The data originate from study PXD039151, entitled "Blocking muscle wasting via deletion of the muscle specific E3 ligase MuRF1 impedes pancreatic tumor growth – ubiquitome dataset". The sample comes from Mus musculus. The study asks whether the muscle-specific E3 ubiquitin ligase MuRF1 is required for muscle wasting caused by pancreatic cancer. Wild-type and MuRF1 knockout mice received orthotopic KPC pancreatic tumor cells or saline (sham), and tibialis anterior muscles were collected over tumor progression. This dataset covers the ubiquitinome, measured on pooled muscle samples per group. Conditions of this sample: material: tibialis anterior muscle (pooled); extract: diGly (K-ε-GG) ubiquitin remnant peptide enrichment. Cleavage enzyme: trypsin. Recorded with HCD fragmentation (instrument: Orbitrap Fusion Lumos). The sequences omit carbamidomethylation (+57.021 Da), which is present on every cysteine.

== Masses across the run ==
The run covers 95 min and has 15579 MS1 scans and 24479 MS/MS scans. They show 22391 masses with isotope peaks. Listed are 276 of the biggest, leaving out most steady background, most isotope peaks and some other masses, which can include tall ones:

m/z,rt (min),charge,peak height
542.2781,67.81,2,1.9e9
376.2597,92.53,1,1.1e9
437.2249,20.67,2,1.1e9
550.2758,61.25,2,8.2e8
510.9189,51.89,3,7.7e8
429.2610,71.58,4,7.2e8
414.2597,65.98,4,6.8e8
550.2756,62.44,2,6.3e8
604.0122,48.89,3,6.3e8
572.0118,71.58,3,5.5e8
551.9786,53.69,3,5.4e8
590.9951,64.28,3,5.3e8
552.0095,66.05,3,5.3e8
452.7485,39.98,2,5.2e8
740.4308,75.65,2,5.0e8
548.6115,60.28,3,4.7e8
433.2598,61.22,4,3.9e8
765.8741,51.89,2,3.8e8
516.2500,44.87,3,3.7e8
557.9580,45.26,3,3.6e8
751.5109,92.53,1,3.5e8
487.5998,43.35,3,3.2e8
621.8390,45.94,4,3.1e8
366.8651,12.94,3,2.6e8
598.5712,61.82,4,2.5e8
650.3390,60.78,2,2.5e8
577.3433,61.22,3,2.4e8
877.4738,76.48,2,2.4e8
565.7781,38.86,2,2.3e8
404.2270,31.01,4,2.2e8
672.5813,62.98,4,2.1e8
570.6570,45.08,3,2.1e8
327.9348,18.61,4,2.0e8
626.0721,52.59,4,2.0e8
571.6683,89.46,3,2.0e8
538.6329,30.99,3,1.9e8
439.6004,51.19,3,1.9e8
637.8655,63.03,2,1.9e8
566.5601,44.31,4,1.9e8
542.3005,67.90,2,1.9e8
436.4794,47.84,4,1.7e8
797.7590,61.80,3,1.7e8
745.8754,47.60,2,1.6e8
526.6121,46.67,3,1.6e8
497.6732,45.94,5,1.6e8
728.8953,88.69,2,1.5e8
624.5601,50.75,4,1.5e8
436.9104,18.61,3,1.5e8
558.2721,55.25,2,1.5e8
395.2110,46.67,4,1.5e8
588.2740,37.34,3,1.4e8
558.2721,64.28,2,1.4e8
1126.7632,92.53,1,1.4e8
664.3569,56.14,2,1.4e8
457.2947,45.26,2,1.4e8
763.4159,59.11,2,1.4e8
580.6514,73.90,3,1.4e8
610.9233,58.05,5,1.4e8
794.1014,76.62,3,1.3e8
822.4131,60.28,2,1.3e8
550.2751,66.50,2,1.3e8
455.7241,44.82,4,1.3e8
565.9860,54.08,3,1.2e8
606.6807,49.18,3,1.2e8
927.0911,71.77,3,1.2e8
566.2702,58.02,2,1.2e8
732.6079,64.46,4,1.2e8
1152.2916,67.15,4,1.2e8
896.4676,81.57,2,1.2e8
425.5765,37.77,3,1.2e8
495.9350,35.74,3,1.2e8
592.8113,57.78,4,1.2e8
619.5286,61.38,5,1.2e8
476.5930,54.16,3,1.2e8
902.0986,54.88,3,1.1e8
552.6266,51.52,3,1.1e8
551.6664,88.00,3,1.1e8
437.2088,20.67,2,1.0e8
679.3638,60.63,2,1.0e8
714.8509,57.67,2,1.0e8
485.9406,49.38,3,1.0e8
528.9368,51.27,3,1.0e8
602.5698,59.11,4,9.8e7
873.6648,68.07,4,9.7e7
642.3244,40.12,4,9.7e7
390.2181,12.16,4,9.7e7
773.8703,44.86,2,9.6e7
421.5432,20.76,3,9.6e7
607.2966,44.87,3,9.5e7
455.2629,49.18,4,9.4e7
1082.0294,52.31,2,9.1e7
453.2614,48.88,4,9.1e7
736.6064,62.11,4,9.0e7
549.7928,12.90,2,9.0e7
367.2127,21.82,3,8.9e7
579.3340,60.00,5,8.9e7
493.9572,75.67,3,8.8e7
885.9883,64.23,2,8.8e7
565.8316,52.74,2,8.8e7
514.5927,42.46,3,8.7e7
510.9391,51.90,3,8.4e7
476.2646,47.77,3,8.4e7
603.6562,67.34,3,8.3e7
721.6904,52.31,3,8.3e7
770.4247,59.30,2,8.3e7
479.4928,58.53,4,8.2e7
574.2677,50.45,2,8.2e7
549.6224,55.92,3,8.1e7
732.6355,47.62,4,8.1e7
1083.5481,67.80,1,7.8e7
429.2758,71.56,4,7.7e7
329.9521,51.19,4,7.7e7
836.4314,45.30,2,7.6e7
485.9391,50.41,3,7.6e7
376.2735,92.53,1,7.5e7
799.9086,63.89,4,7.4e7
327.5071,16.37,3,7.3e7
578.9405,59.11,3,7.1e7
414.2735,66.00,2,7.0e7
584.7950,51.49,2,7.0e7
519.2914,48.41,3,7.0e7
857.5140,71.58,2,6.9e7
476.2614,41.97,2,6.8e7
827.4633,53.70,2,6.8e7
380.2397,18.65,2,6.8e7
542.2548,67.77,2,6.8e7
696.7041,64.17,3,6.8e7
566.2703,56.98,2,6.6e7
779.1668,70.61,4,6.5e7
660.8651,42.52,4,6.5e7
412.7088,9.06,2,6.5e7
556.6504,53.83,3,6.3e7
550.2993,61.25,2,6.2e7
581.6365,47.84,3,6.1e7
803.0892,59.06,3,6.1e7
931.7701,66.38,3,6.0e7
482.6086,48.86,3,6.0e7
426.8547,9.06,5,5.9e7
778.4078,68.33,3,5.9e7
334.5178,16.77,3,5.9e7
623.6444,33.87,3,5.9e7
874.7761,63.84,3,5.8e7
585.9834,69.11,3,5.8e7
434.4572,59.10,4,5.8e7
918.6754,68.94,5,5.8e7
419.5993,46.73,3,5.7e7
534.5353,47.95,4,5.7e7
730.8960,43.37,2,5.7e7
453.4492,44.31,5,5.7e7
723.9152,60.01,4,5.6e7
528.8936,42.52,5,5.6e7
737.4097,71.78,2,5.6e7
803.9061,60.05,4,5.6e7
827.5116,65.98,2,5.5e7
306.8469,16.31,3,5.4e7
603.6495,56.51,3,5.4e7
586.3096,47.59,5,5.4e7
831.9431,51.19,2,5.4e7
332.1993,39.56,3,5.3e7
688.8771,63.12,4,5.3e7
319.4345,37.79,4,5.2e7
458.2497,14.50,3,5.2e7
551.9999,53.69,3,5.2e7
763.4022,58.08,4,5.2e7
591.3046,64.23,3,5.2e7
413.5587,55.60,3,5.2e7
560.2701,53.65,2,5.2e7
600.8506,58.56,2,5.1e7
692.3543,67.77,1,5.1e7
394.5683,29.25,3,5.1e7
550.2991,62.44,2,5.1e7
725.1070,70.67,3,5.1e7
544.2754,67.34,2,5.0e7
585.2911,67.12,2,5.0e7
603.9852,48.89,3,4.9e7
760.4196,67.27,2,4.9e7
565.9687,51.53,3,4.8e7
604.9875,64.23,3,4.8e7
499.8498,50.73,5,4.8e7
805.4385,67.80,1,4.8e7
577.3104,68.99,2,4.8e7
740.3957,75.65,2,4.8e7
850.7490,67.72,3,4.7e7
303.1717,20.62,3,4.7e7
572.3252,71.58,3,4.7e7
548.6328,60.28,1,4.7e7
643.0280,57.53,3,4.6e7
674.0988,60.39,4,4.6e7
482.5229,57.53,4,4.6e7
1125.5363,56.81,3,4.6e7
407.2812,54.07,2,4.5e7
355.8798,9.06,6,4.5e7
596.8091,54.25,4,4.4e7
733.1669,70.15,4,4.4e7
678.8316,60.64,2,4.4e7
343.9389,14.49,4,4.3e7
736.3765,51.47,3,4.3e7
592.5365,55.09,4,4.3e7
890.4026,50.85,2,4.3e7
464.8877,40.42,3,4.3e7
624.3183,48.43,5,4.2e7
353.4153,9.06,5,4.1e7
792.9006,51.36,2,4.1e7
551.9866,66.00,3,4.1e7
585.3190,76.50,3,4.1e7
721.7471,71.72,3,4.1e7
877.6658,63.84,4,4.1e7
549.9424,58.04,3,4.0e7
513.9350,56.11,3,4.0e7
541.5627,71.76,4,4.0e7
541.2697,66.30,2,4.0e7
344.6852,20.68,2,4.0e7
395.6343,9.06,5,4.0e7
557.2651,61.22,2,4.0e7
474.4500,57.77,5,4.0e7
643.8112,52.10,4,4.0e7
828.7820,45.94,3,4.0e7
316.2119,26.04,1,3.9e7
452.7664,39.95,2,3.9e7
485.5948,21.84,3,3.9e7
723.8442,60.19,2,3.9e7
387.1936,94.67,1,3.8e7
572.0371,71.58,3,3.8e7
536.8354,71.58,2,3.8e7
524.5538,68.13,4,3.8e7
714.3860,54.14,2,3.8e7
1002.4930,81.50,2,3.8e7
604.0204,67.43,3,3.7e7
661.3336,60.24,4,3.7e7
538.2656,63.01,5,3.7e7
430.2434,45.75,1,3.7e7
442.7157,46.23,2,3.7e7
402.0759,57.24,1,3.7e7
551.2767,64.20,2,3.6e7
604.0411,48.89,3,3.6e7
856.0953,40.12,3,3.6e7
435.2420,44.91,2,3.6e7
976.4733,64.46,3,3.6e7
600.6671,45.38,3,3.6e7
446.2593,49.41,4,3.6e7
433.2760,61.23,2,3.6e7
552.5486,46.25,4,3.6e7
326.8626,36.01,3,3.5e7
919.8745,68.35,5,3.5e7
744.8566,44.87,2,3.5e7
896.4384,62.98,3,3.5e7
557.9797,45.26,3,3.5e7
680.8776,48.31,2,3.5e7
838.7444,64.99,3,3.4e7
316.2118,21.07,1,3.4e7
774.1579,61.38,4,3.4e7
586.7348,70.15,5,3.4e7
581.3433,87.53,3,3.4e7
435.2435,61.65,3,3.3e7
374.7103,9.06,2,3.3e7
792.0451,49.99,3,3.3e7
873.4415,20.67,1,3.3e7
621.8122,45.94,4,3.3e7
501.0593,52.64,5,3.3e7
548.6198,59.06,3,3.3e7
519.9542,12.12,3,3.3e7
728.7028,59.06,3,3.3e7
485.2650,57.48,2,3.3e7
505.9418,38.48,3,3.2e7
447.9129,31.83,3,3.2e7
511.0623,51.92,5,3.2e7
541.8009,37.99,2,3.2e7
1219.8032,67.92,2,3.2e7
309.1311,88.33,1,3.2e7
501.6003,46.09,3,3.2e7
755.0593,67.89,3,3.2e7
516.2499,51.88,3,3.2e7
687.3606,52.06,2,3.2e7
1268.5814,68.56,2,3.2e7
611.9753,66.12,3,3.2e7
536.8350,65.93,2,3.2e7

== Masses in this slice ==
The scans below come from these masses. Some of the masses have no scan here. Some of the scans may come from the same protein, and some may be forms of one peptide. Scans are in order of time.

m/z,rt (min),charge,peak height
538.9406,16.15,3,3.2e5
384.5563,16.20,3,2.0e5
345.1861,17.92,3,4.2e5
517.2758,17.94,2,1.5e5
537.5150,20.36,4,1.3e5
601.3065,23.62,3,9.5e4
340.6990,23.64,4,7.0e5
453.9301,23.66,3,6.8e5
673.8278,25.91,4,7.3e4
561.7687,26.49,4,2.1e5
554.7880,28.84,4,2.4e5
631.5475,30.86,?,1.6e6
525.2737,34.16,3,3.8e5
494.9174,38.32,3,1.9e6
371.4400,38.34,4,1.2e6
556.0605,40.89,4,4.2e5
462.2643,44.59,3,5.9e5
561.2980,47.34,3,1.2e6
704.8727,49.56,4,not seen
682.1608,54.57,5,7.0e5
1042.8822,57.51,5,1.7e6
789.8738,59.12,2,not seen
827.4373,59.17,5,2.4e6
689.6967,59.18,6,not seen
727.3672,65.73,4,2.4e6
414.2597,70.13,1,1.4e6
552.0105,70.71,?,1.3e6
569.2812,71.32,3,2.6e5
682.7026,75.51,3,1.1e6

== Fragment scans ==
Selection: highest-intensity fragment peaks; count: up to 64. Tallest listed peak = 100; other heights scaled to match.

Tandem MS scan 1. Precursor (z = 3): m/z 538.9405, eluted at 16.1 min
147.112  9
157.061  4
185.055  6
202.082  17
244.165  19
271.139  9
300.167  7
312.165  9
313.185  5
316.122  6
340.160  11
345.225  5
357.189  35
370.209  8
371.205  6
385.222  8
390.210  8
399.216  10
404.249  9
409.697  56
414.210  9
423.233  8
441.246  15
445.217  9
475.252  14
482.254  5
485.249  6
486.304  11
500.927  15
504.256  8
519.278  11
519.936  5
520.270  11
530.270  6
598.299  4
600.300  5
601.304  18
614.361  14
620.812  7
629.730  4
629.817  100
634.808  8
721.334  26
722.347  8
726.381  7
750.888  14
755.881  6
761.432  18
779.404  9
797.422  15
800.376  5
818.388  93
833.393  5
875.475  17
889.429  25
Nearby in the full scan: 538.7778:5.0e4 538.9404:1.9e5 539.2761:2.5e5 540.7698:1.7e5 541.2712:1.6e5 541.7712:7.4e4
Candidate peptides:
  NK(gg)GPSKAPSDDGSLK, confident
Source protein: Unconventional myosin-XVIIIa (Myo18a, Q9JMH9)
Fragment matches: 147.112 y1 | 300.167 internal K(gg)G | 313.185 internal PSK | 340.160 b2-NH3 | 357.189 b2 | 370.209 internal GPSK | 390.210 b7-H2O²⁺ | 399.216 b7²⁺ | 404.249 y4 | 409.697 y8²⁺ | 414.210 b3 | 445.217 y9²⁺ | 482.254 b9-H2O²⁺ | 500.927 y14³⁺ | 519.278 y5 | 598.299 b5 | 601.304 y12²⁺ | 620.812 y13-H2O²⁺ | 629.817 y13²⁺ | 634.808 b12²⁺ | 721.334 y7 | 726.381 b6 | 750.888 y14²⁺ | 779.404 b7-H2O | 797.422 b7 | 800.376 y8-H2O | 818.388 y8 | 889.429 y9

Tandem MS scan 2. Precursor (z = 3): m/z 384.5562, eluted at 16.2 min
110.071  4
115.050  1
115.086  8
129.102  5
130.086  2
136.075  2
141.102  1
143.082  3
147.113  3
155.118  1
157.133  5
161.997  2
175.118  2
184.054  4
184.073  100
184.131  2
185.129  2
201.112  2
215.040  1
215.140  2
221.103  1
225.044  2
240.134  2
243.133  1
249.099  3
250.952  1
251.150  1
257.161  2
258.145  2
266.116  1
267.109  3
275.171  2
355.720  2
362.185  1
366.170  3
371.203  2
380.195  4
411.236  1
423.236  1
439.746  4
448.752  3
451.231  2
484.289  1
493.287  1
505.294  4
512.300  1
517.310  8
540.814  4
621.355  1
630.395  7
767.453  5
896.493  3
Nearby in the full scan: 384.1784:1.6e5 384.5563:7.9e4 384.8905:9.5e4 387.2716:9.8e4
Candidate peptides:
  AAIEHIK(gg)QK, confident
Source protein: Apolipoprotein C-I (Apoc1, P34928)
Fragment matches: 110.071 immonium H | 115.086 a2 | 129.102 y1-H2O | 130.086 y1-NH3 | 143.082 b2 | 147.113 y1 | 257.161 y2-H2O | 258.145 y2-NH3 | 275.171 y2 | 362.185 internal IEH-H2O | 380.195 internal IEH | 439.746 y6-H2O²⁺ | 448.752 y6²⁺ | 451.231 internal AIEH | 484.289 internal IK(gg)Q | 493.287 internal HIK(gg) | 505.294 y7²⁺ | 517.310 y3 | 540.814 y8²⁺ | 630.395 y4 | 767.453 y5 | 896.493 y6

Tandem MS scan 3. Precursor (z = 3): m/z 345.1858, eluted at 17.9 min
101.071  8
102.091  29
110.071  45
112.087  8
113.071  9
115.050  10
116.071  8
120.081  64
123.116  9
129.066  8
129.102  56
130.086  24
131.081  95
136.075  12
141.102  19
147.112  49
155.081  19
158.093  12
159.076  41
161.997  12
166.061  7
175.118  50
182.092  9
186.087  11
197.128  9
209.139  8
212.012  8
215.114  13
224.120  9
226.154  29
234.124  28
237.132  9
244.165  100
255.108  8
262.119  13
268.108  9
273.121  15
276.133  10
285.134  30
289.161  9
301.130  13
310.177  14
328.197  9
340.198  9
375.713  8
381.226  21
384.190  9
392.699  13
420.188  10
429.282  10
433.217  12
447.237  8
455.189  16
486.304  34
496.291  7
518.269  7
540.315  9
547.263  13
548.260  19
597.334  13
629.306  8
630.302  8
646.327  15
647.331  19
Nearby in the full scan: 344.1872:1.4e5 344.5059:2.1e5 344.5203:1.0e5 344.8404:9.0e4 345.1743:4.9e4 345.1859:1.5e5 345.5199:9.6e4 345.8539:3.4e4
Candidate peptides:
  SANFQK(gg)PK, confident
Source protein: Myosin-2 (Myh2, G3UW82)
Fragment matches: 101.071 immonium Q | 120.081 immonium F | 129.102 y1-H2O | 130.086 y1-NH3 | 131.081 a2 | 147.112 y1 | 159.076 b2 | 226.154 y2-H2O | 244.165 y2 | 255.108 b3-H2O | 273.121 b3 | 381.226 y5²⁺ | 420.188 b4 | 486.304 y3 | 518.269 internal FQK(gg) | 597.334 y4-NH3

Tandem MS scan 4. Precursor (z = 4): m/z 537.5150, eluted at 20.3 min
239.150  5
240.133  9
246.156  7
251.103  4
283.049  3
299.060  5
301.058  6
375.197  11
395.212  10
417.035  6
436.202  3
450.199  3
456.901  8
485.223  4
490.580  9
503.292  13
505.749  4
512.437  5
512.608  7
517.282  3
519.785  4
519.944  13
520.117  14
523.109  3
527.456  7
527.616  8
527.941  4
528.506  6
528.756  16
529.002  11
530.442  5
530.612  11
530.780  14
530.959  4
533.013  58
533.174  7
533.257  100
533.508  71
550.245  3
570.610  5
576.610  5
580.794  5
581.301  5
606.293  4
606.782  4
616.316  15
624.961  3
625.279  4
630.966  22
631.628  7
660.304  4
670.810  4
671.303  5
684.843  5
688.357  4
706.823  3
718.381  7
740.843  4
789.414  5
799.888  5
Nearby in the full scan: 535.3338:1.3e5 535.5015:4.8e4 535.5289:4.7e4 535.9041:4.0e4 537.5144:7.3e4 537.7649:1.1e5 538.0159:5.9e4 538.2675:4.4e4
Candidate peptides:
  QKYEETHAELEASQKEAR, confident
Source protein: Myosin-2 (Myh2, G3UW82)
Fragment matches: 239.150 b2-H2O | 240.133 y6³⁺ | 246.156 y2 | 375.197 y3 | 395.212 y7²⁺ | 450.199 b7-NH3²⁺ | 456.901 y12³⁺ | 485.223 b8-H2O²⁺ | 490.580 y13³⁺ | 503.292 y4 | 533.013 p-H2O⁴⁺ | 533.257 p-NH3⁴⁺ | 533.508 p-NH3⁴⁺ iso1 | 550.245 internal KYEE | 576.610 y15³⁺ | 580.794 y10²⁺ | 581.301 y10²⁺ iso1 | 606.293 b10-H2O²⁺ | 606.782 b10-NH3²⁺ | 616.316 y11²⁺ | 630.966 y16³⁺ | 660.304 b5-H2O | 670.810 b11-H2O²⁺ | 671.303 b11-NH3²⁺ | 684.843 y12²⁺ | 706.823 b12-NH3²⁺ | 718.381 y6 | 789.414 y7 | 799.888 y14²⁺

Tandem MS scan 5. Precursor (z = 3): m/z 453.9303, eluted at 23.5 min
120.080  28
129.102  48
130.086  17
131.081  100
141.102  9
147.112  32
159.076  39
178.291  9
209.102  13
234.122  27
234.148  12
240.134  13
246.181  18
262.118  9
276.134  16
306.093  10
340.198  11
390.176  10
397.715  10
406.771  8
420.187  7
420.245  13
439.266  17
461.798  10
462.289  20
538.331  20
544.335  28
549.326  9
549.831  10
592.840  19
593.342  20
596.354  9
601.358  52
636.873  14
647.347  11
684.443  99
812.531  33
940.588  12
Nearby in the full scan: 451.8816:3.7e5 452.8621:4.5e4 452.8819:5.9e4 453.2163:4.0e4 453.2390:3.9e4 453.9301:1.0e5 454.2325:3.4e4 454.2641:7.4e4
Against scan 3, this peptide measures about 326.23 Da heavier. Recurring here: that scan's b2, b4 and y1. Shifted by that mass, divided by the ion's charge: that scan's y3 to 812.531 (y6 here), y5²⁺ to 544.335 (y8²⁺ here).
Candidate peptides:
  SANFQKPK(gg)VVK, confident
Source protein: Myosin-2 (Myh2, G3UW82)
Fragment matches: 120.080 immonium F | 129.102 y1-H2O | 130.086 y1-NH3 | 131.081 a2 | 147.112 y1 | 159.076 b2 | 234.122 internal NF-CO | 246.181 y2 | 262.118 internal NF | 276.134 internal FQ | 340.198 internal PK(gg) | 390.176 internal NFQ | 406.771 y6²⁺ | 420.187 b4 | 439.266 internal PK(gg)V | 462.289 y7-NH3²⁺ | 538.331 internal PK(gg)VV | 544.335 y8²⁺ | 592.840 y9-NH3²⁺ | 593.342 y9-NH3²⁺ iso1 | 596.354 internal QKPK(gg) | 601.358 y9²⁺ | 636.873 y10²⁺ | 684.443 y5 | 812.531 y6 | 940.588 y7

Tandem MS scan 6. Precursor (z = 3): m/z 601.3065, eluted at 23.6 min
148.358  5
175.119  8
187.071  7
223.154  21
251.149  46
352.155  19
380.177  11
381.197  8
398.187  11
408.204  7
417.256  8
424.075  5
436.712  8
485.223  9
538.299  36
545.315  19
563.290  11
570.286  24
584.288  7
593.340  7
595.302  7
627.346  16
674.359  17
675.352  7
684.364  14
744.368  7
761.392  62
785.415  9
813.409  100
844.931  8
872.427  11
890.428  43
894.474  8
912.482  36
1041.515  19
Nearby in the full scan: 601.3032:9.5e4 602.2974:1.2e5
Candidate peptides:
  VRELEGEVESEQK(gg)R, confident
Source protein: Myosin-2 (Myh2, G3UW82)
Fragment matches: 175.119 y1 | 187.071 internal EG | 381.197 y5²⁺ | 417.256 y2 | 436.712 y6-H2O²⁺ | 545.315 y3 | 595.302 p-H2O³⁺ | 627.346 b5 | 674.359 y4 | 684.364 b6 | 744.368 y5-NH3 | 761.392 y5 | 785.415 a7 | 813.409 b7 | 872.427 y6-H2O | 890.428 y6 | 894.474 b8-H2O | 912.482 b8 | 1041.515 b9

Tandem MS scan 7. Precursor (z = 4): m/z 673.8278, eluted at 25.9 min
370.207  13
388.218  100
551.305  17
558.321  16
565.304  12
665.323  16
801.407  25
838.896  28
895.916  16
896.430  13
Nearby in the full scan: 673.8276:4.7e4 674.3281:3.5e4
Candidate peptides:
  EK(gg)KKECLVSSSGNDNTENGLPGSK, doubtful
  EKK(gg)KECLVSSSGNDNTENGLPGSK, doubtful
  EKKK(gg)ECLVSSSGNDNTENGLPGSK, doubtful
Too few site-determining ions to place the modification firmly.
Source protein: Sodium channel regulatory subunit beta-4 (Scn4b, Q7M729)
Fragment matches under the best match: 370.207 y4-H2O | 388.218 y4 | 558.321 y6 | 565.304 b8²⁺ | 801.407 y8 | 838.896 b14²⁺ | 895.916 b15²⁺

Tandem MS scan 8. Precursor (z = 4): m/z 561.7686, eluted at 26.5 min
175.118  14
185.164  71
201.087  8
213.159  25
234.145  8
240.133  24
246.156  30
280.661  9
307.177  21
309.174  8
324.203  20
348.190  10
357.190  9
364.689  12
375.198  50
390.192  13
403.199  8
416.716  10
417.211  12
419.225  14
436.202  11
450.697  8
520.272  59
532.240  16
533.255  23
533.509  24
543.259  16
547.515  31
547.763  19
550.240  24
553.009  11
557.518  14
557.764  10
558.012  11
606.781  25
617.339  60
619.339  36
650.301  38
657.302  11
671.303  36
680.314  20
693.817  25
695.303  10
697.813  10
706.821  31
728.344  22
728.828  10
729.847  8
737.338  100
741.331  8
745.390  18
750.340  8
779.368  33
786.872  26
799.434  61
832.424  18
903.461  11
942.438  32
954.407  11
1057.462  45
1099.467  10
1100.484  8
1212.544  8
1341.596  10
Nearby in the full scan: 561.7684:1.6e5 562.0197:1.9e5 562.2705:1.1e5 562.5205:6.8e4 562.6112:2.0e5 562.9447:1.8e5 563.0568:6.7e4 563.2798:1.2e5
Candidate peptides:
  (pyro)-QKYEETHAELEASQK(gg)EAR, confident
Source protein: Myosin-2 (Myh2, G3UW82)
Fragment matches: 175.118 y1 | 240.133 b2 | 246.156 y2 | 309.174 y4²⁺ | 357.190 y3-H2O | 364.689 y5-NH3²⁺ | 375.198 y3 | 403.199 b3 | 416.716 y6²⁺ | 532.240 b4 | 550.240 b9²⁺ | 557.518 p-NH3⁴⁺ | 557.764 p-NH3⁴⁺ iso1 | 558.012 p-NH3⁴⁺ iso2 | 606.781 b10²⁺ | 617.339 y4 | 671.303 b11²⁺ | 697.813 b12-H2O²⁺ | 706.821 b12²⁺ | 741.331 b13-H2O²⁺ | 745.390 y5 | 750.340 b13²⁺ | 832.424 y6 | 903.461 y7 | 1099.467 b9 | 1212.544 b10 | 1341.596 b11

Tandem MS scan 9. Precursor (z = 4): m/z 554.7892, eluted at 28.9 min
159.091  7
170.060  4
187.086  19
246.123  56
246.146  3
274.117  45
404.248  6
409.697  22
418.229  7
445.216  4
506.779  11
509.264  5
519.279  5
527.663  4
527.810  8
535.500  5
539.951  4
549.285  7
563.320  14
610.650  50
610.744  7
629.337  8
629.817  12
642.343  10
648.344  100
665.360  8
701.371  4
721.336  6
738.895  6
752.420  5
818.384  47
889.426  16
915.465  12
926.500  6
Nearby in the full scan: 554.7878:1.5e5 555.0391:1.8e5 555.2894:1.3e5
Relative to scan 1, the neutral mass is about 601.33 Da heavier. Recurring here: scan 1's y4, y5, y7, y8, y8²⁺, y9, y9²⁺ and y13²⁺.
Candidate peptides:
  SWLSK(gg)NKGPSKAPSDDGSLK, tentative
  SWLSKNK(gg)GPSKAPSDDGSLK, doubtful
Too few site-determining ions to place the modification firmly.
Source protein: Unconventional myosin-XVIIIa (Myo18a, Q9JMH9)
Fragment matches under the best match: 159.091 immonium W | 246.123 a2 | 274.117 b2 | 404.248 y4 | 409.697 y8²⁺ | 445.216 y9²⁺ | 509.264 y10²⁺ | 519.279 y5 | 610.650 y17³⁺ | 629.337 internal WLSK(gg) | 629.817 y13²⁺ | 648.344 y18³⁺ | 721.336 y7 | 818.384 y8 | 889.426 y9 | 915.465 y17²⁺

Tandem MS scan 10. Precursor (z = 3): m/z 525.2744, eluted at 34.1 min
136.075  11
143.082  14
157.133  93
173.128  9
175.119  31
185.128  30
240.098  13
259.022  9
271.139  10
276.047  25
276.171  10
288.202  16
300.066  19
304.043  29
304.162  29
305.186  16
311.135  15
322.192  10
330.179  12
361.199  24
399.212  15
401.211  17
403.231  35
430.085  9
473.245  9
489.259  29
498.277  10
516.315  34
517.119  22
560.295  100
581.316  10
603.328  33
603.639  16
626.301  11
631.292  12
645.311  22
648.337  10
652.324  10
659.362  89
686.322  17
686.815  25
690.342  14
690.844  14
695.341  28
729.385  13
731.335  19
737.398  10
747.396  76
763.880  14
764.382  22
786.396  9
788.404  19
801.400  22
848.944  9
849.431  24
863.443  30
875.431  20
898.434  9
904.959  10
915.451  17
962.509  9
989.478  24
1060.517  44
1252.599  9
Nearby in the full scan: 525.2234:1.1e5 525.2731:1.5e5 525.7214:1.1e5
Candidate peptides:
  ALSK(gg)ANSEVAQWR, confident
Source protein: Myosin-2 (Myh2, G3UW82) (or a close relative)
Fragment matches: 157.133 a2 | 175.119 y1 | 185.128 b2 | 330.179 y5²⁺ | 361.199 y2 | 401.211 internal SK(gg)A | 489.259 y3 | 560.295 y4 | 659.362 y5 | 695.341 y11²⁺ | 786.396 b7 | 788.404 y6 | 875.431 y7 | 898.434 b8-NH3 | 915.451 b8 | 989.478 y8 | 1060.517 y9

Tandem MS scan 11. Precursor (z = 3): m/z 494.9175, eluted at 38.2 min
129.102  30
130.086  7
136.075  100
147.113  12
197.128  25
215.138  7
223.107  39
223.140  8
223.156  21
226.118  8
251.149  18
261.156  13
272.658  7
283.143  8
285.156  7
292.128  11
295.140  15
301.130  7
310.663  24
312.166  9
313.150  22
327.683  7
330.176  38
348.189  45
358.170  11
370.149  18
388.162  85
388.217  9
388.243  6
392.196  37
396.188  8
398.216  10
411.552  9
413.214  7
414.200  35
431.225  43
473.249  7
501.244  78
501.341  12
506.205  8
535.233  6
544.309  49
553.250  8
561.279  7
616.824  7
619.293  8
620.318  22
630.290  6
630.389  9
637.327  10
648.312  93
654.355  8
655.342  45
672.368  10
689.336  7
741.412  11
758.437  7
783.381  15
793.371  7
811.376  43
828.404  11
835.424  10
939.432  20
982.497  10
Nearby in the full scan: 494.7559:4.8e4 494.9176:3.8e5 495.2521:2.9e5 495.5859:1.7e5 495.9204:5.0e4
Candidate peptides:
  SYHIFYQITS(-h2o)NK, fairly confident
  SYHIFYQIT(-h2o)SNK, doubtful
Too few site-determining ions to place the modification firmly.
Source protein: Myosin-2 (Myh2, G3UW82) (or a close relative)
Fragment matches under the best match: 129.102 y1-H2O | 130.086 y1-NH3 | 136.075 immonium Y | 147.113 y1 | 197.128 internal IT-H2O | 215.138 internal IT | 223.107 a2 | 223.156 internal HI-CO | 251.149 internal HI | 261.156 y2 | 272.658 y5²⁺ | 292.128 internal YQ | 301.130 internal YH | 312.166 y3-H2O | 313.150 y3-NH3 | 327.683 y6-H2O²⁺ | 330.176 y3 | 370.149 b3-H2O | 388.162 b3 | 398.216 internal HIF | 411.552 y10³⁺ | 413.214 y4-H2O | 414.200 y4-NH3 | 431.225 y4 | 473.249 a4 | 501.244 b4 | 544.309 y5 | 561.279 internal YHIF | 616.824 y10²⁺ | 620.318 a5 | 648.312 b5 | 654.355 y6-H2O | 655.342 y6-NH3 | 672.368 y6 | 783.381 a6 | 793.371 b6-H2O | 811.376 b6 | 835.424 y7 | 939.432 b7 | 982.497 y8

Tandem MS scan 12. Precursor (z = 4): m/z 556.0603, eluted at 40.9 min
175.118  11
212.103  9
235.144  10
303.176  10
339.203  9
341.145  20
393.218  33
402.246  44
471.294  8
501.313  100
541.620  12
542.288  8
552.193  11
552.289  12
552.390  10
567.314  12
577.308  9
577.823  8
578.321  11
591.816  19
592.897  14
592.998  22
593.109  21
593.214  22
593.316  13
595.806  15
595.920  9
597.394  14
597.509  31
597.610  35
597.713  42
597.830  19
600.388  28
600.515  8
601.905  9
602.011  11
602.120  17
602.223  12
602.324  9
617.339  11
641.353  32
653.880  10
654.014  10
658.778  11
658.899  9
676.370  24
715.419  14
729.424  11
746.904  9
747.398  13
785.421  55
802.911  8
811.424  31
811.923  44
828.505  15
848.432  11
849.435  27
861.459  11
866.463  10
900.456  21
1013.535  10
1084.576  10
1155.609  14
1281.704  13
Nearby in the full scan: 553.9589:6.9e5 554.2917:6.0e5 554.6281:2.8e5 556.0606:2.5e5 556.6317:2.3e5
Candidate peptides:
  K(gg)GGVASGFKHVVPNEVVVQR, tentative
  KGGVASGFK(gg)HVVPNEVVVQR, doubtful
Too few site-determining ions to place the modification firmly.
Source protein: Gelsolin (Gsn, P13020)
Fragment matches under the best match: 175.118 y1 | 303.176 y2 | 341.145 internal PNE | 402.246 y3 | 501.313 y4 | 542.288 b10²⁺ | 591.816 b11²⁺ | 600.388 y5 | 641.353 b12²⁺ | 729.424 y6 | 746.904 b14²⁺ | 802.911 b15-NH3²⁺ | 811.424 b15²⁺ | 811.923 b15²⁺ iso1 | 1281.704 b12

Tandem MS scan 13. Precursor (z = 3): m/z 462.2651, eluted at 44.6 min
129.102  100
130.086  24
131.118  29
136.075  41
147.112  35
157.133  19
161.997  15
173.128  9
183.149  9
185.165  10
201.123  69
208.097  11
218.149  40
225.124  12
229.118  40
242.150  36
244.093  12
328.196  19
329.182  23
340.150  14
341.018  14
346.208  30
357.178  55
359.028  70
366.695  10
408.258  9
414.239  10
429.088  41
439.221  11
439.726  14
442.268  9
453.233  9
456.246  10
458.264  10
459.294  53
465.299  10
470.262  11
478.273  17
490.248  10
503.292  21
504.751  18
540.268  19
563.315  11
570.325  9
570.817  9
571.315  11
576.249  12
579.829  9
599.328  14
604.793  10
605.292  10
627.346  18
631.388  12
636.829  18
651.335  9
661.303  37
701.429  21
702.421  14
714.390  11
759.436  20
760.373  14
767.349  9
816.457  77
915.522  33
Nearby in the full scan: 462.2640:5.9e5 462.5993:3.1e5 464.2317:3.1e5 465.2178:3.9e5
Candidate peptides:
  LQDLVDK(gg)LQAK, confident
Source protein: Myosin-2 (Myh2, G3UW82) (or a close relative)
Fragment matches: 129.102 y1-H2O | 130.086 y1-NH3 | 147.112 y1 | 201.123 y2-NH3 | 218.149 y2 | 225.124 b2-NH3 | 229.118 internal DL | 242.150 b2 | 244.093 internal QD | 328.196 y3-H2O | 329.182 a3 | 340.150 b3-NH3 | 346.208 y3 | 357.178 b3 | 442.268 y4-NH3 | 453.233 b4-NH3 | 456.246 internal QDLV | 458.264 y7²⁺ | 459.294 y4 | 470.262 b4 | 563.315 y9-H2O²⁺ | 570.325 internal LVDK(gg) | 627.346 y10-H2O²⁺ | 701.429 y5 | 816.457 y6 | 915.522 y7

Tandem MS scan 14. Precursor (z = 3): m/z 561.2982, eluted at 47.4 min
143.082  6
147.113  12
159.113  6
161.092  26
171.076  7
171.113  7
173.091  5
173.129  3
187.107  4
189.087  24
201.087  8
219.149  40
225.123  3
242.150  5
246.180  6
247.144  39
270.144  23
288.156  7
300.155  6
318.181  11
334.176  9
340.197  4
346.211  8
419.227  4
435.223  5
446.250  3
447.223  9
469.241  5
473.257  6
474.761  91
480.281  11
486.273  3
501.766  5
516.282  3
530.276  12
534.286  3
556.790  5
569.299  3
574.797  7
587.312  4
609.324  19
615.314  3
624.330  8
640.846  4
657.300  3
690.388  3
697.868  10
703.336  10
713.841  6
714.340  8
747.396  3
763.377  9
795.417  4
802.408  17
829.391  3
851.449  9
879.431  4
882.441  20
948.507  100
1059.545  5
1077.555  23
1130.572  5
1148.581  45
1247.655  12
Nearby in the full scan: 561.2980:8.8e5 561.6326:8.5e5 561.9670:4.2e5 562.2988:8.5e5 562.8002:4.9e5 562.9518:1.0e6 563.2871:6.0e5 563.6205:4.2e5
Candidate peptides:
  TSVFVAEPK(gg)ESFVK, confident
Source protein: Myosin-2 (Myh2, G3UW82)
Fragment matches: 147.113 y1 | 159.113 internal SV-CO | 161.092 a2 | 171.076 b2-H2O | 171.113 internal VA | 173.091 internal AE-CO | 187.107 internal SV | 189.087 b2 | 201.087 internal AE | 219.149 internal VF-CO | 246.180 y2 | 247.144 internal VF | 270.144 b3-H2O | 288.156 b3 | 300.155 internal VAE | 318.181 internal FVA | 334.176 internal SVF | 340.197 internal PK(gg) | 346.211 internal VFV | 435.223 b4 | 447.223 internal FVAE | 469.241 internal EPK(gg) | 474.761 y7²⁺ | 480.281 y4 | 516.282 b5-H2O | 530.276 y8-H2O²⁺ | 534.286 b5 | 574.797 y9²⁺ | 587.312 b6-H2O | 609.324 y5 | 624.330 y10²⁺ | 697.868 y11²⁺ | 703.336 internal PK(gg)ESF | 747.396 y12²⁺ | 802.408 internal PK(gg)ESFV | 851.449 y6 | 948.507 y7 | 1059.545 y8-H2O | 1077.555 y8 | 1130.572 y9-H2O | 1148.581 y9 | 1247.655 y10

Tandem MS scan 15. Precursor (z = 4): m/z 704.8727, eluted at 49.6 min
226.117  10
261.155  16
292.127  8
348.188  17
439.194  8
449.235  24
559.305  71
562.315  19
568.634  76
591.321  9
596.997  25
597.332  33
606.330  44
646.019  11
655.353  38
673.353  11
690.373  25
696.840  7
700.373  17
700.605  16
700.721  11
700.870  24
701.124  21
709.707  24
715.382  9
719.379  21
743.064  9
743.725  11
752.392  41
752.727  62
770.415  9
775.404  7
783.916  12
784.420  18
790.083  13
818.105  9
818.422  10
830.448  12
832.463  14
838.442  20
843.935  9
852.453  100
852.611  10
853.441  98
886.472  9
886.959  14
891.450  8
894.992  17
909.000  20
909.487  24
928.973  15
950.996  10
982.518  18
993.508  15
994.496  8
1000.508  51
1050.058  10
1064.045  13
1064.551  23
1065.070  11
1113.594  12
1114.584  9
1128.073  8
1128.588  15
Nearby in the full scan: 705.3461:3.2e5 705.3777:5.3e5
Candidate peptides:
  SRVTFQLKAERSYHIFYQITSNK, fairly confident
Source protein: Myosin-2 (Myh2, G3UW82) (or a close relative)
Fragment matches: 261.155 y2 | 292.127 internal YQ | 348.188 y3 | 439.194 internal FYQ | 449.235 y4 | 562.315 y5 | 568.634 b14³⁺ | 591.321 b5 | 606.330 b15³⁺ | 655.353 b16³⁺ | 673.353 y6-NH3 | 690.373 y6 | 700.373 p-H2O⁴⁺ | 709.707 b17³⁺ | 719.379 b6 | 752.392 b18³⁺ | 752.727 b18³⁺ iso1 | 775.404 b13-NH3²⁺ | 783.916 b13²⁺ | 784.420 b13²⁺ iso1 | 790.083 b19³⁺ | 832.463 b7 | 843.935 b14-NH3²⁺ | 852.453 b14²⁺ | 853.441 y7 | 909.000 b15²⁺ | 928.973 y15²⁺ | 982.518 b16²⁺ | 1000.508 y8 | 1064.045 b17²⁺ | 1064.551 b17²⁺ iso1 | 1113.594 y9 | 1128.073 b18²⁺

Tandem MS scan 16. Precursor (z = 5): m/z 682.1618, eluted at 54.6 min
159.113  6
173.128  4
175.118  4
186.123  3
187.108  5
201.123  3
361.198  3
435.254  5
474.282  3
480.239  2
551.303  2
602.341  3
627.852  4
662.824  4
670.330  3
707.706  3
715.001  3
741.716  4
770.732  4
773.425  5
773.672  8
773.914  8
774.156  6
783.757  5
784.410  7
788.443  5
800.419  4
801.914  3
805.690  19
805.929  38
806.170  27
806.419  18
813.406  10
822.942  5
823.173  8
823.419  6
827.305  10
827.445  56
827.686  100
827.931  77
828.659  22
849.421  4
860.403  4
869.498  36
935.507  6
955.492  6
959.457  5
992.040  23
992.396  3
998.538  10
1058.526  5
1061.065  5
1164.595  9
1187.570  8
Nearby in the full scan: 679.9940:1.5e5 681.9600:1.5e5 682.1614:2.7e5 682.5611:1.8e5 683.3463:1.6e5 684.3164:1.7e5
Candidate peptides:
  VSEARPSTMVVEHPEFLK(gg)AGKEPGLQIWR with an M+1 precursor, leaning
  VSEARPSTMVVEHPEFLKAGK(gg)EPGLQIWR with an M+1 precursor, doubtful
Too few site-determining ions to place the modification firmly.
Source protein: Gelsolin (Gsn, P13020)
Fragment matches under the best match: 159.113 a2 | 175.118 y1 | 187.108 b2 | 361.198 y2 | 435.254 y7²⁺ | 474.282 y3 | 480.239 b9²⁺ | 602.341 y4 | 627.852 y11²⁺ | 741.716 b19³⁺ | 869.498 y7 | 959.457 b9 | 992.040 y16²⁺ | 998.538 y8 | 1058.526 b10

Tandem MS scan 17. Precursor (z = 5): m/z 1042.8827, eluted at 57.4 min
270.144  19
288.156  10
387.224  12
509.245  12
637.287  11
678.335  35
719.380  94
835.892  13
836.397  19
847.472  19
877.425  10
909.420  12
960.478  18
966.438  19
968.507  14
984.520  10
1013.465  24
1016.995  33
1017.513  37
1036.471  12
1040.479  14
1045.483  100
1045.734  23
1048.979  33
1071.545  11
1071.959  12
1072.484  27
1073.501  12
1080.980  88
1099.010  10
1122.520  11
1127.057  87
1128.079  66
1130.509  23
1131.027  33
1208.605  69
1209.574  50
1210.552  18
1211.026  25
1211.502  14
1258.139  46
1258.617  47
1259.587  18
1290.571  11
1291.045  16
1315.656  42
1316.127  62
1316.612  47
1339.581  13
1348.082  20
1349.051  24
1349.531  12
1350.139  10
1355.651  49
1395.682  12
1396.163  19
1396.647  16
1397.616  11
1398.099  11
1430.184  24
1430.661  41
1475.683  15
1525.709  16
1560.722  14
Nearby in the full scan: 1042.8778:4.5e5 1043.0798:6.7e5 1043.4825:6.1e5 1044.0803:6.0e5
Candidate peptides: unidentified

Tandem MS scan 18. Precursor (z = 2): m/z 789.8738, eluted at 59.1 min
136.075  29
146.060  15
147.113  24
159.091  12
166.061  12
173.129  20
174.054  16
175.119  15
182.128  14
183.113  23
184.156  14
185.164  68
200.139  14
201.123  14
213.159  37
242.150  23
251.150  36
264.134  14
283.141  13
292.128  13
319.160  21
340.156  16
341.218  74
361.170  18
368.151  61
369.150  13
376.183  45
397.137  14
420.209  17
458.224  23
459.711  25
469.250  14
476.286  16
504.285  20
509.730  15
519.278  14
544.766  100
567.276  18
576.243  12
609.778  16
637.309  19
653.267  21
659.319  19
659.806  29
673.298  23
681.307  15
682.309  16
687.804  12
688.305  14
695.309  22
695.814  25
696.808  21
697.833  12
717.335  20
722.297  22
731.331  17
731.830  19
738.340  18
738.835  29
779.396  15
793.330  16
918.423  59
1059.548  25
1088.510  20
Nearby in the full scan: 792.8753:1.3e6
Candidate peptides: not identified

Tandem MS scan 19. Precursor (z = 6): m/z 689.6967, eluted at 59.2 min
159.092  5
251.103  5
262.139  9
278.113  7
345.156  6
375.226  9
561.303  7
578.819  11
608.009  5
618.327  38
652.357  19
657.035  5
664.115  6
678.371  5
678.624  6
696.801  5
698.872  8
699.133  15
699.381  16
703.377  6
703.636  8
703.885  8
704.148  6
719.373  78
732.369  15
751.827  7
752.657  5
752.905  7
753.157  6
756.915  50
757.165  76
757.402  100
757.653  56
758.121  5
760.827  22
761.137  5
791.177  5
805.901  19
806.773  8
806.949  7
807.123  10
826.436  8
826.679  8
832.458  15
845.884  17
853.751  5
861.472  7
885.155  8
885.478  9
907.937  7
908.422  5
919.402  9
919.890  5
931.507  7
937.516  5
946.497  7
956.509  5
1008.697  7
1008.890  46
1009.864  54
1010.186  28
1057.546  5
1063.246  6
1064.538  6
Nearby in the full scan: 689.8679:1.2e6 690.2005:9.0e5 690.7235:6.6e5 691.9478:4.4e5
Candidate peptides:
  SANFQKPKVVKGKAEAHFSLIHYAGTVDYNITGWLDK, fairly confident
Source protein: Myosin-2 (Myh2, G3UW82)
Fragment matches: 159.092 immonium W | 262.139 y2 | 345.156 internal TGW | 375.226 y3 | 561.303 y4 | 618.327 y5 | 719.373 y6 | 732.369 y13-H2O²⁺ | 806.773 b22³⁺ | 806.949 b15²⁺ | 832.458 y7 | 937.516 b26³⁺ | 946.497 y8 | 1008.890 b28³⁺ | 1063.246 b29³⁺

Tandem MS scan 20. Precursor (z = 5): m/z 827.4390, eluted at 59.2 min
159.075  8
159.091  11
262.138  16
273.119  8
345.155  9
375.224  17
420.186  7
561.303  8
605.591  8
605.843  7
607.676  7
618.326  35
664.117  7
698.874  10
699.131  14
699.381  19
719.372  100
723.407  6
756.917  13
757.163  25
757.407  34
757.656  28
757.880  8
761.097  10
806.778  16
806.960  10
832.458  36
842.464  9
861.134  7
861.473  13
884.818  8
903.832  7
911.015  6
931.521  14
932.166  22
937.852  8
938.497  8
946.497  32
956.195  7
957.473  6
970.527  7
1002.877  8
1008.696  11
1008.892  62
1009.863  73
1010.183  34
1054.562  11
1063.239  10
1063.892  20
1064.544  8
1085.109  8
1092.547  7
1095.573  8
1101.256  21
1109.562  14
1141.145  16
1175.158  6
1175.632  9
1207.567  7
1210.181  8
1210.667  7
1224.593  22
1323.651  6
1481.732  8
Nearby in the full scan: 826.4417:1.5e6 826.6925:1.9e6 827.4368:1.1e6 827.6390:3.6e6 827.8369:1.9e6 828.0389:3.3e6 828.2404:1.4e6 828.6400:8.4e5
Same neutral mass as scan 19, in a different charge state and at about the same time. Recurring here: scan 19's b29³⁺, y2, y3, y4, y5, y6, y7 and y8.
Candidate peptides:
  SANFQKPKVVKGKAEAHFSLIHYAGTVDYNITGWLDK, confident
Source protein: Myosin-2 (Myh2, G3UW82)
Fragment matches: 159.075 b2 | 159.091 immonium W | 262.138 y2 | 273.119 b3 | 345.155 internal TGW | 375.224 y3 | 420.186 b4 | 561.303 y4 | 605.843 b11-NH3²⁺ | 607.676 b17³⁺ | 618.326 y5 | 719.372 y6 | 723.407 b20³⁺ | 761.097 b21³⁺ | 806.778 b22³⁺ | 806.960 b15²⁺ | 832.458 y7 | 842.464 b16²⁺ | 861.134 b23³⁺ | 861.473 b23³⁺ iso1 | 884.818 b24³⁺ | 903.832 b25³⁺ | 911.015 b17²⁺ | 946.497 y8 | 970.527 b27³⁺ | 1008.892 b28³⁺ | 1063.239 b29³⁺ | 1092.547 y9-NH3 | 1101.256 b30³⁺ | 1109.562 y9 | 1141.145 b21²⁺ | 1207.567 y10-NH3 | 1224.593 y10 | 1323.651 y11 | 1481.732 y13

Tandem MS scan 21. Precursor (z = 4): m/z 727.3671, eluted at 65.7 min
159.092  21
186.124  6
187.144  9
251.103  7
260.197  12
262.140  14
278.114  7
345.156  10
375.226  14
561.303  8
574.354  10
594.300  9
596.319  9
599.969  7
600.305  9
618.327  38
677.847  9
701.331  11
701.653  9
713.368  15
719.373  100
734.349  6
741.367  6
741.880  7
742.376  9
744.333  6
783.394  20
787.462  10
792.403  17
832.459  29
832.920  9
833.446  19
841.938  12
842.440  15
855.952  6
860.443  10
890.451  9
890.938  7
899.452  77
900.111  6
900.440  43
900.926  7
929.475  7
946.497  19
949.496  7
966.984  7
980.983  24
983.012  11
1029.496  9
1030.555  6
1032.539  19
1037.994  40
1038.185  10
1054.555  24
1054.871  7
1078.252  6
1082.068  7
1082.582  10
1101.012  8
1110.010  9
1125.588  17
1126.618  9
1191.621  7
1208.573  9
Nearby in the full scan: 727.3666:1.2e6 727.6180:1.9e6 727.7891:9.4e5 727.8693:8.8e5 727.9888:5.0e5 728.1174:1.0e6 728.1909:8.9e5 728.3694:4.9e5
Compared with scan 19, this peptide measures about 1226.70 Da lighter. Recurring here: scan 19's y2, y3, y4, y5, y6, y7 and y8.
Candidate peptides:
  GKAEAHFSLIHYAGTVDYNITGWLDK, confident
Source protein: Myosin-2 (Myh2, G3UW82)
Fragment matches: 159.092 immonium W | 186.124 b2 | 262.140 y2 | 278.114 internal YN | 345.156 internal TGW | 375.226 y3 | 561.303 y4 | 594.300 b6 | 596.319 b11²⁺ | 599.969 b17³⁺ | 600.305 b17³⁺ iso1 | 618.327 y5 | 677.847 b12²⁺ | 713.368 b13²⁺ | 719.373 y6 | 741.367 b7 | 741.880 b14²⁺ | 742.376 b14²⁺ iso1 | 783.394 b15-H2O²⁺ | 792.403 b15²⁺ | 832.459 y7 | 841.938 b16²⁺ | 842.440 b16²⁺ iso1 | 890.451 b17-H2O²⁺ | 890.938 b17-NH3²⁺ | 899.452 b17²⁺ | 929.475 y8-NH3 | 946.497 y8 | 980.983 b18²⁺ | 1029.496 b19-NH3²⁺ | 1037.994 b19²⁺ | 1191.621 b11

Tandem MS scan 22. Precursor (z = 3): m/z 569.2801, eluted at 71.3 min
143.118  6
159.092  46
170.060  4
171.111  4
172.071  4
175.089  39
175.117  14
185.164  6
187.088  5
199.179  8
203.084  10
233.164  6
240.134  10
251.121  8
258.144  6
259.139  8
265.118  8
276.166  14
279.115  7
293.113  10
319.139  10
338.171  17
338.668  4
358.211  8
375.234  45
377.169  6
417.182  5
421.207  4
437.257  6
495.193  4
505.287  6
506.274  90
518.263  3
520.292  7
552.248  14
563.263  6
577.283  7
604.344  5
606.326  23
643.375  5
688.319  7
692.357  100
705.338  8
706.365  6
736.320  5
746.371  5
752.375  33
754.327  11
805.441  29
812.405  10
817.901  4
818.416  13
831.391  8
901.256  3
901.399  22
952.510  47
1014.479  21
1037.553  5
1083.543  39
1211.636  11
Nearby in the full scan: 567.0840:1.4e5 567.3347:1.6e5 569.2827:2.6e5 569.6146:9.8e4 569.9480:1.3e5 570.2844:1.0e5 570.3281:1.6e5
Candidate peptides:
  AMYEKMFLWMVTR, confident
Source protein: Myosin-2 (Myh2, G3UW82)
Fragment matches: 159.092 immonium W | 175.089 a2 | 175.117 y1 | 203.084 b2 | 240.134 internal EK-H2O | 251.121 internal MF-CO | 258.144 internal EK | 259.139 y2-NH3 | 265.118 internal YE-CO | 276.166 y2 | 279.115 internal MF | 293.113 internal YE | 338.171 y5-NH3²⁺ | 358.211 y3-NH3 | 375.234 y3 | 421.207 internal YEK | 495.193 b4 | 506.274 y4 | 520.292 internal KMFL | 552.248 internal MYEK | 606.326 y9²⁺ | 692.357 y5 | 736.320 b6-H2O | 752.375 y11²⁺ | 754.327 b6 | 805.441 y6 | 817.901 y12²⁺ | 901.399 b7 | 952.510 y7 | 1014.479 b8 | 1083.543 y8 | 1211.636 y9

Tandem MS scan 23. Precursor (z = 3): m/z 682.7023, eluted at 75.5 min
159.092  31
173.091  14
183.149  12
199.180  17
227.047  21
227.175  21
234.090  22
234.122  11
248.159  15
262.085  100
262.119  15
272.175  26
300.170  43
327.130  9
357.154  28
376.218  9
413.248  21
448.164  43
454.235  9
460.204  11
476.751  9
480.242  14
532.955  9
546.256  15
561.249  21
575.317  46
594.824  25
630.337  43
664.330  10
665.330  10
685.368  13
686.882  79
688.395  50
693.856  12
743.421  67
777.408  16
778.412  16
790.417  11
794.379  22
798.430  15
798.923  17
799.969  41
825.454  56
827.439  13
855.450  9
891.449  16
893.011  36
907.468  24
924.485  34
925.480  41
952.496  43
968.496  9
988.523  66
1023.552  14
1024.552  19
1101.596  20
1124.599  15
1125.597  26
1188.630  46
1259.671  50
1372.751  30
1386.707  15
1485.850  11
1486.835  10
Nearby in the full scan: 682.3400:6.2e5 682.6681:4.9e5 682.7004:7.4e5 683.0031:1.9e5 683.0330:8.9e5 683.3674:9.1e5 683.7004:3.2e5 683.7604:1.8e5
Candidate peptides:
  TCWLILASIYHLGAAGATK, confident
Source protein: Unconventional myosin-XVIIIa (Myo18a, Q9JMH9)
Fragment matches: 159.092 immonium W | 173.091 internal AT | 199.180 internal LI-CO | 227.175 internal LI | 234.090 a2 | 248.159 y2 | 262.085 b2 | 272.175 internal WL-CO | 300.170 internal WL | 376.218 y4 | 448.164 b3 | 561.249 b4 | 575.317 y7 | 594.824 y12²⁺ | 630.337 y13²⁺ | 686.882 y14²⁺ | 688.395 y8 | 743.421 y15²⁺ | 799.969 y16²⁺ | 825.454 y9 | 855.450 b16-H2O²⁺ | 893.011 y17²⁺ | 988.523 y10 | 1101.596 y11 | 1188.630 y12 | 1259.671 y13 | 1372.751 y14 | 1485.850 y15

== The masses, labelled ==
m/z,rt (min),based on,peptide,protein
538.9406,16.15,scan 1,NK(gg)GPSKAPSDDGSLK,Myo18a
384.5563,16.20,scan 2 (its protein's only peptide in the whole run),AAIEHIK(gg)QK,Apoc1 (rests on one peptide)
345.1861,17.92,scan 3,SANFQK(gg)PK,Myh2
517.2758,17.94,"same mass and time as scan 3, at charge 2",SANFQK(gg)PK,Myh2
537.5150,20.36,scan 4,QKYEETHAELEASQKEAR,Myh2
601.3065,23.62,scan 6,VRELEGEVESEQK(gg)R,Myh2
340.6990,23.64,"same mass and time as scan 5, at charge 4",SANFQKPK(gg)VVK,Myh2
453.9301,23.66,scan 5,SANFQKPK(gg)VVK,Myh2
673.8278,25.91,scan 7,EK(gg)KKECLVSSSGNDNTENGLPGSK (site uncertain),Scn4b
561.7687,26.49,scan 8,(pyro)-QKYEETHAELEASQK(gg)EAR,Myh2
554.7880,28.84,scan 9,SWLSK(gg)NKGPSKAPSDDGSLK (site uncertain),Myo18a
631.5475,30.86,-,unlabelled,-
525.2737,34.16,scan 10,ALSK(gg)ANSEVAQWR,Myh2 (or a close relative)
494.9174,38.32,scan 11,SYHIFYQITS(-h2o)NK (site uncertain),Myh2 (or a close relative)
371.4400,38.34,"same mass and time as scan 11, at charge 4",SYHIFYQITS(-h2o)NK (site uncertain),Myh2 (or a close relative)
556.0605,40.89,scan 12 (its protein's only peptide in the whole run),K(gg)GGVASGFKHVVPNEVVVQR (site uncertain),Gsn (rests on one peptide)
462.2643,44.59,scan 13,LQDLVDK(gg)LQAK,Myh2 (or a close relative)
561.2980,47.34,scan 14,TSVFVAEPK(gg)ESFVK,Myh2
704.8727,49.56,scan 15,SRVTFQLKAERSYHIFYQITSNK,Myh2 (or a close relative)
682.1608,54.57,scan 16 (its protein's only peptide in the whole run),VSEARPSTMVVEHPEFLK(gg)AGKEPGLQIWR with an M+1 precursor (site uncertain),Gsn (rests on one peptide)
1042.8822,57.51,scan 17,unlabelled,-
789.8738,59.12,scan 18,unlabelled,-
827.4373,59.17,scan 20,SANFQKPKVVKGKAEAHFSLIHYAGTVDYNITGWLDK,Myh2
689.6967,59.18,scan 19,SANFQKPKVVKGKAEAHFSLIHYAGTVDYNITGWLDK,Myh2
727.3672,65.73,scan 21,GKAEAHFSLIHYAGTVDYNITGWLDK,Myh2
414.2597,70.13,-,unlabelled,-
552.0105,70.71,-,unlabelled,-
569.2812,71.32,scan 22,AMYEKMFLWMVTR,Myh2
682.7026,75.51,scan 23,TCWLILASIYHLGAAGATK,Myo18a

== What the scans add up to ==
- Scans 1, 9 and 23: 3 peptides of Unconventional myosin-XVIIIa (Myo18a, Q9JMH9). These scans cover residues 661-679 and 1981-2000 of its 2050 residues.
- Scans 3, 4, 5, 6, 8, 10, 11, 13, 14, 15, 19, 20, 21 and 22: 12 peptides of Myosin-2 (Myh2, G3UW82). These scans cover residues 36-49, 274-296, 433-445, 563-599, 1367-1379, 1465-1482, 1826-1839 and 1871-1881 of its 1942 residues. 4 of the peptides could also come from a close relative.
- Scans 12 and 16: 2 peptides of Gelsolin (Gsn, P13020). These scans cover residues 42-70 and 167-186 of its 780 residues.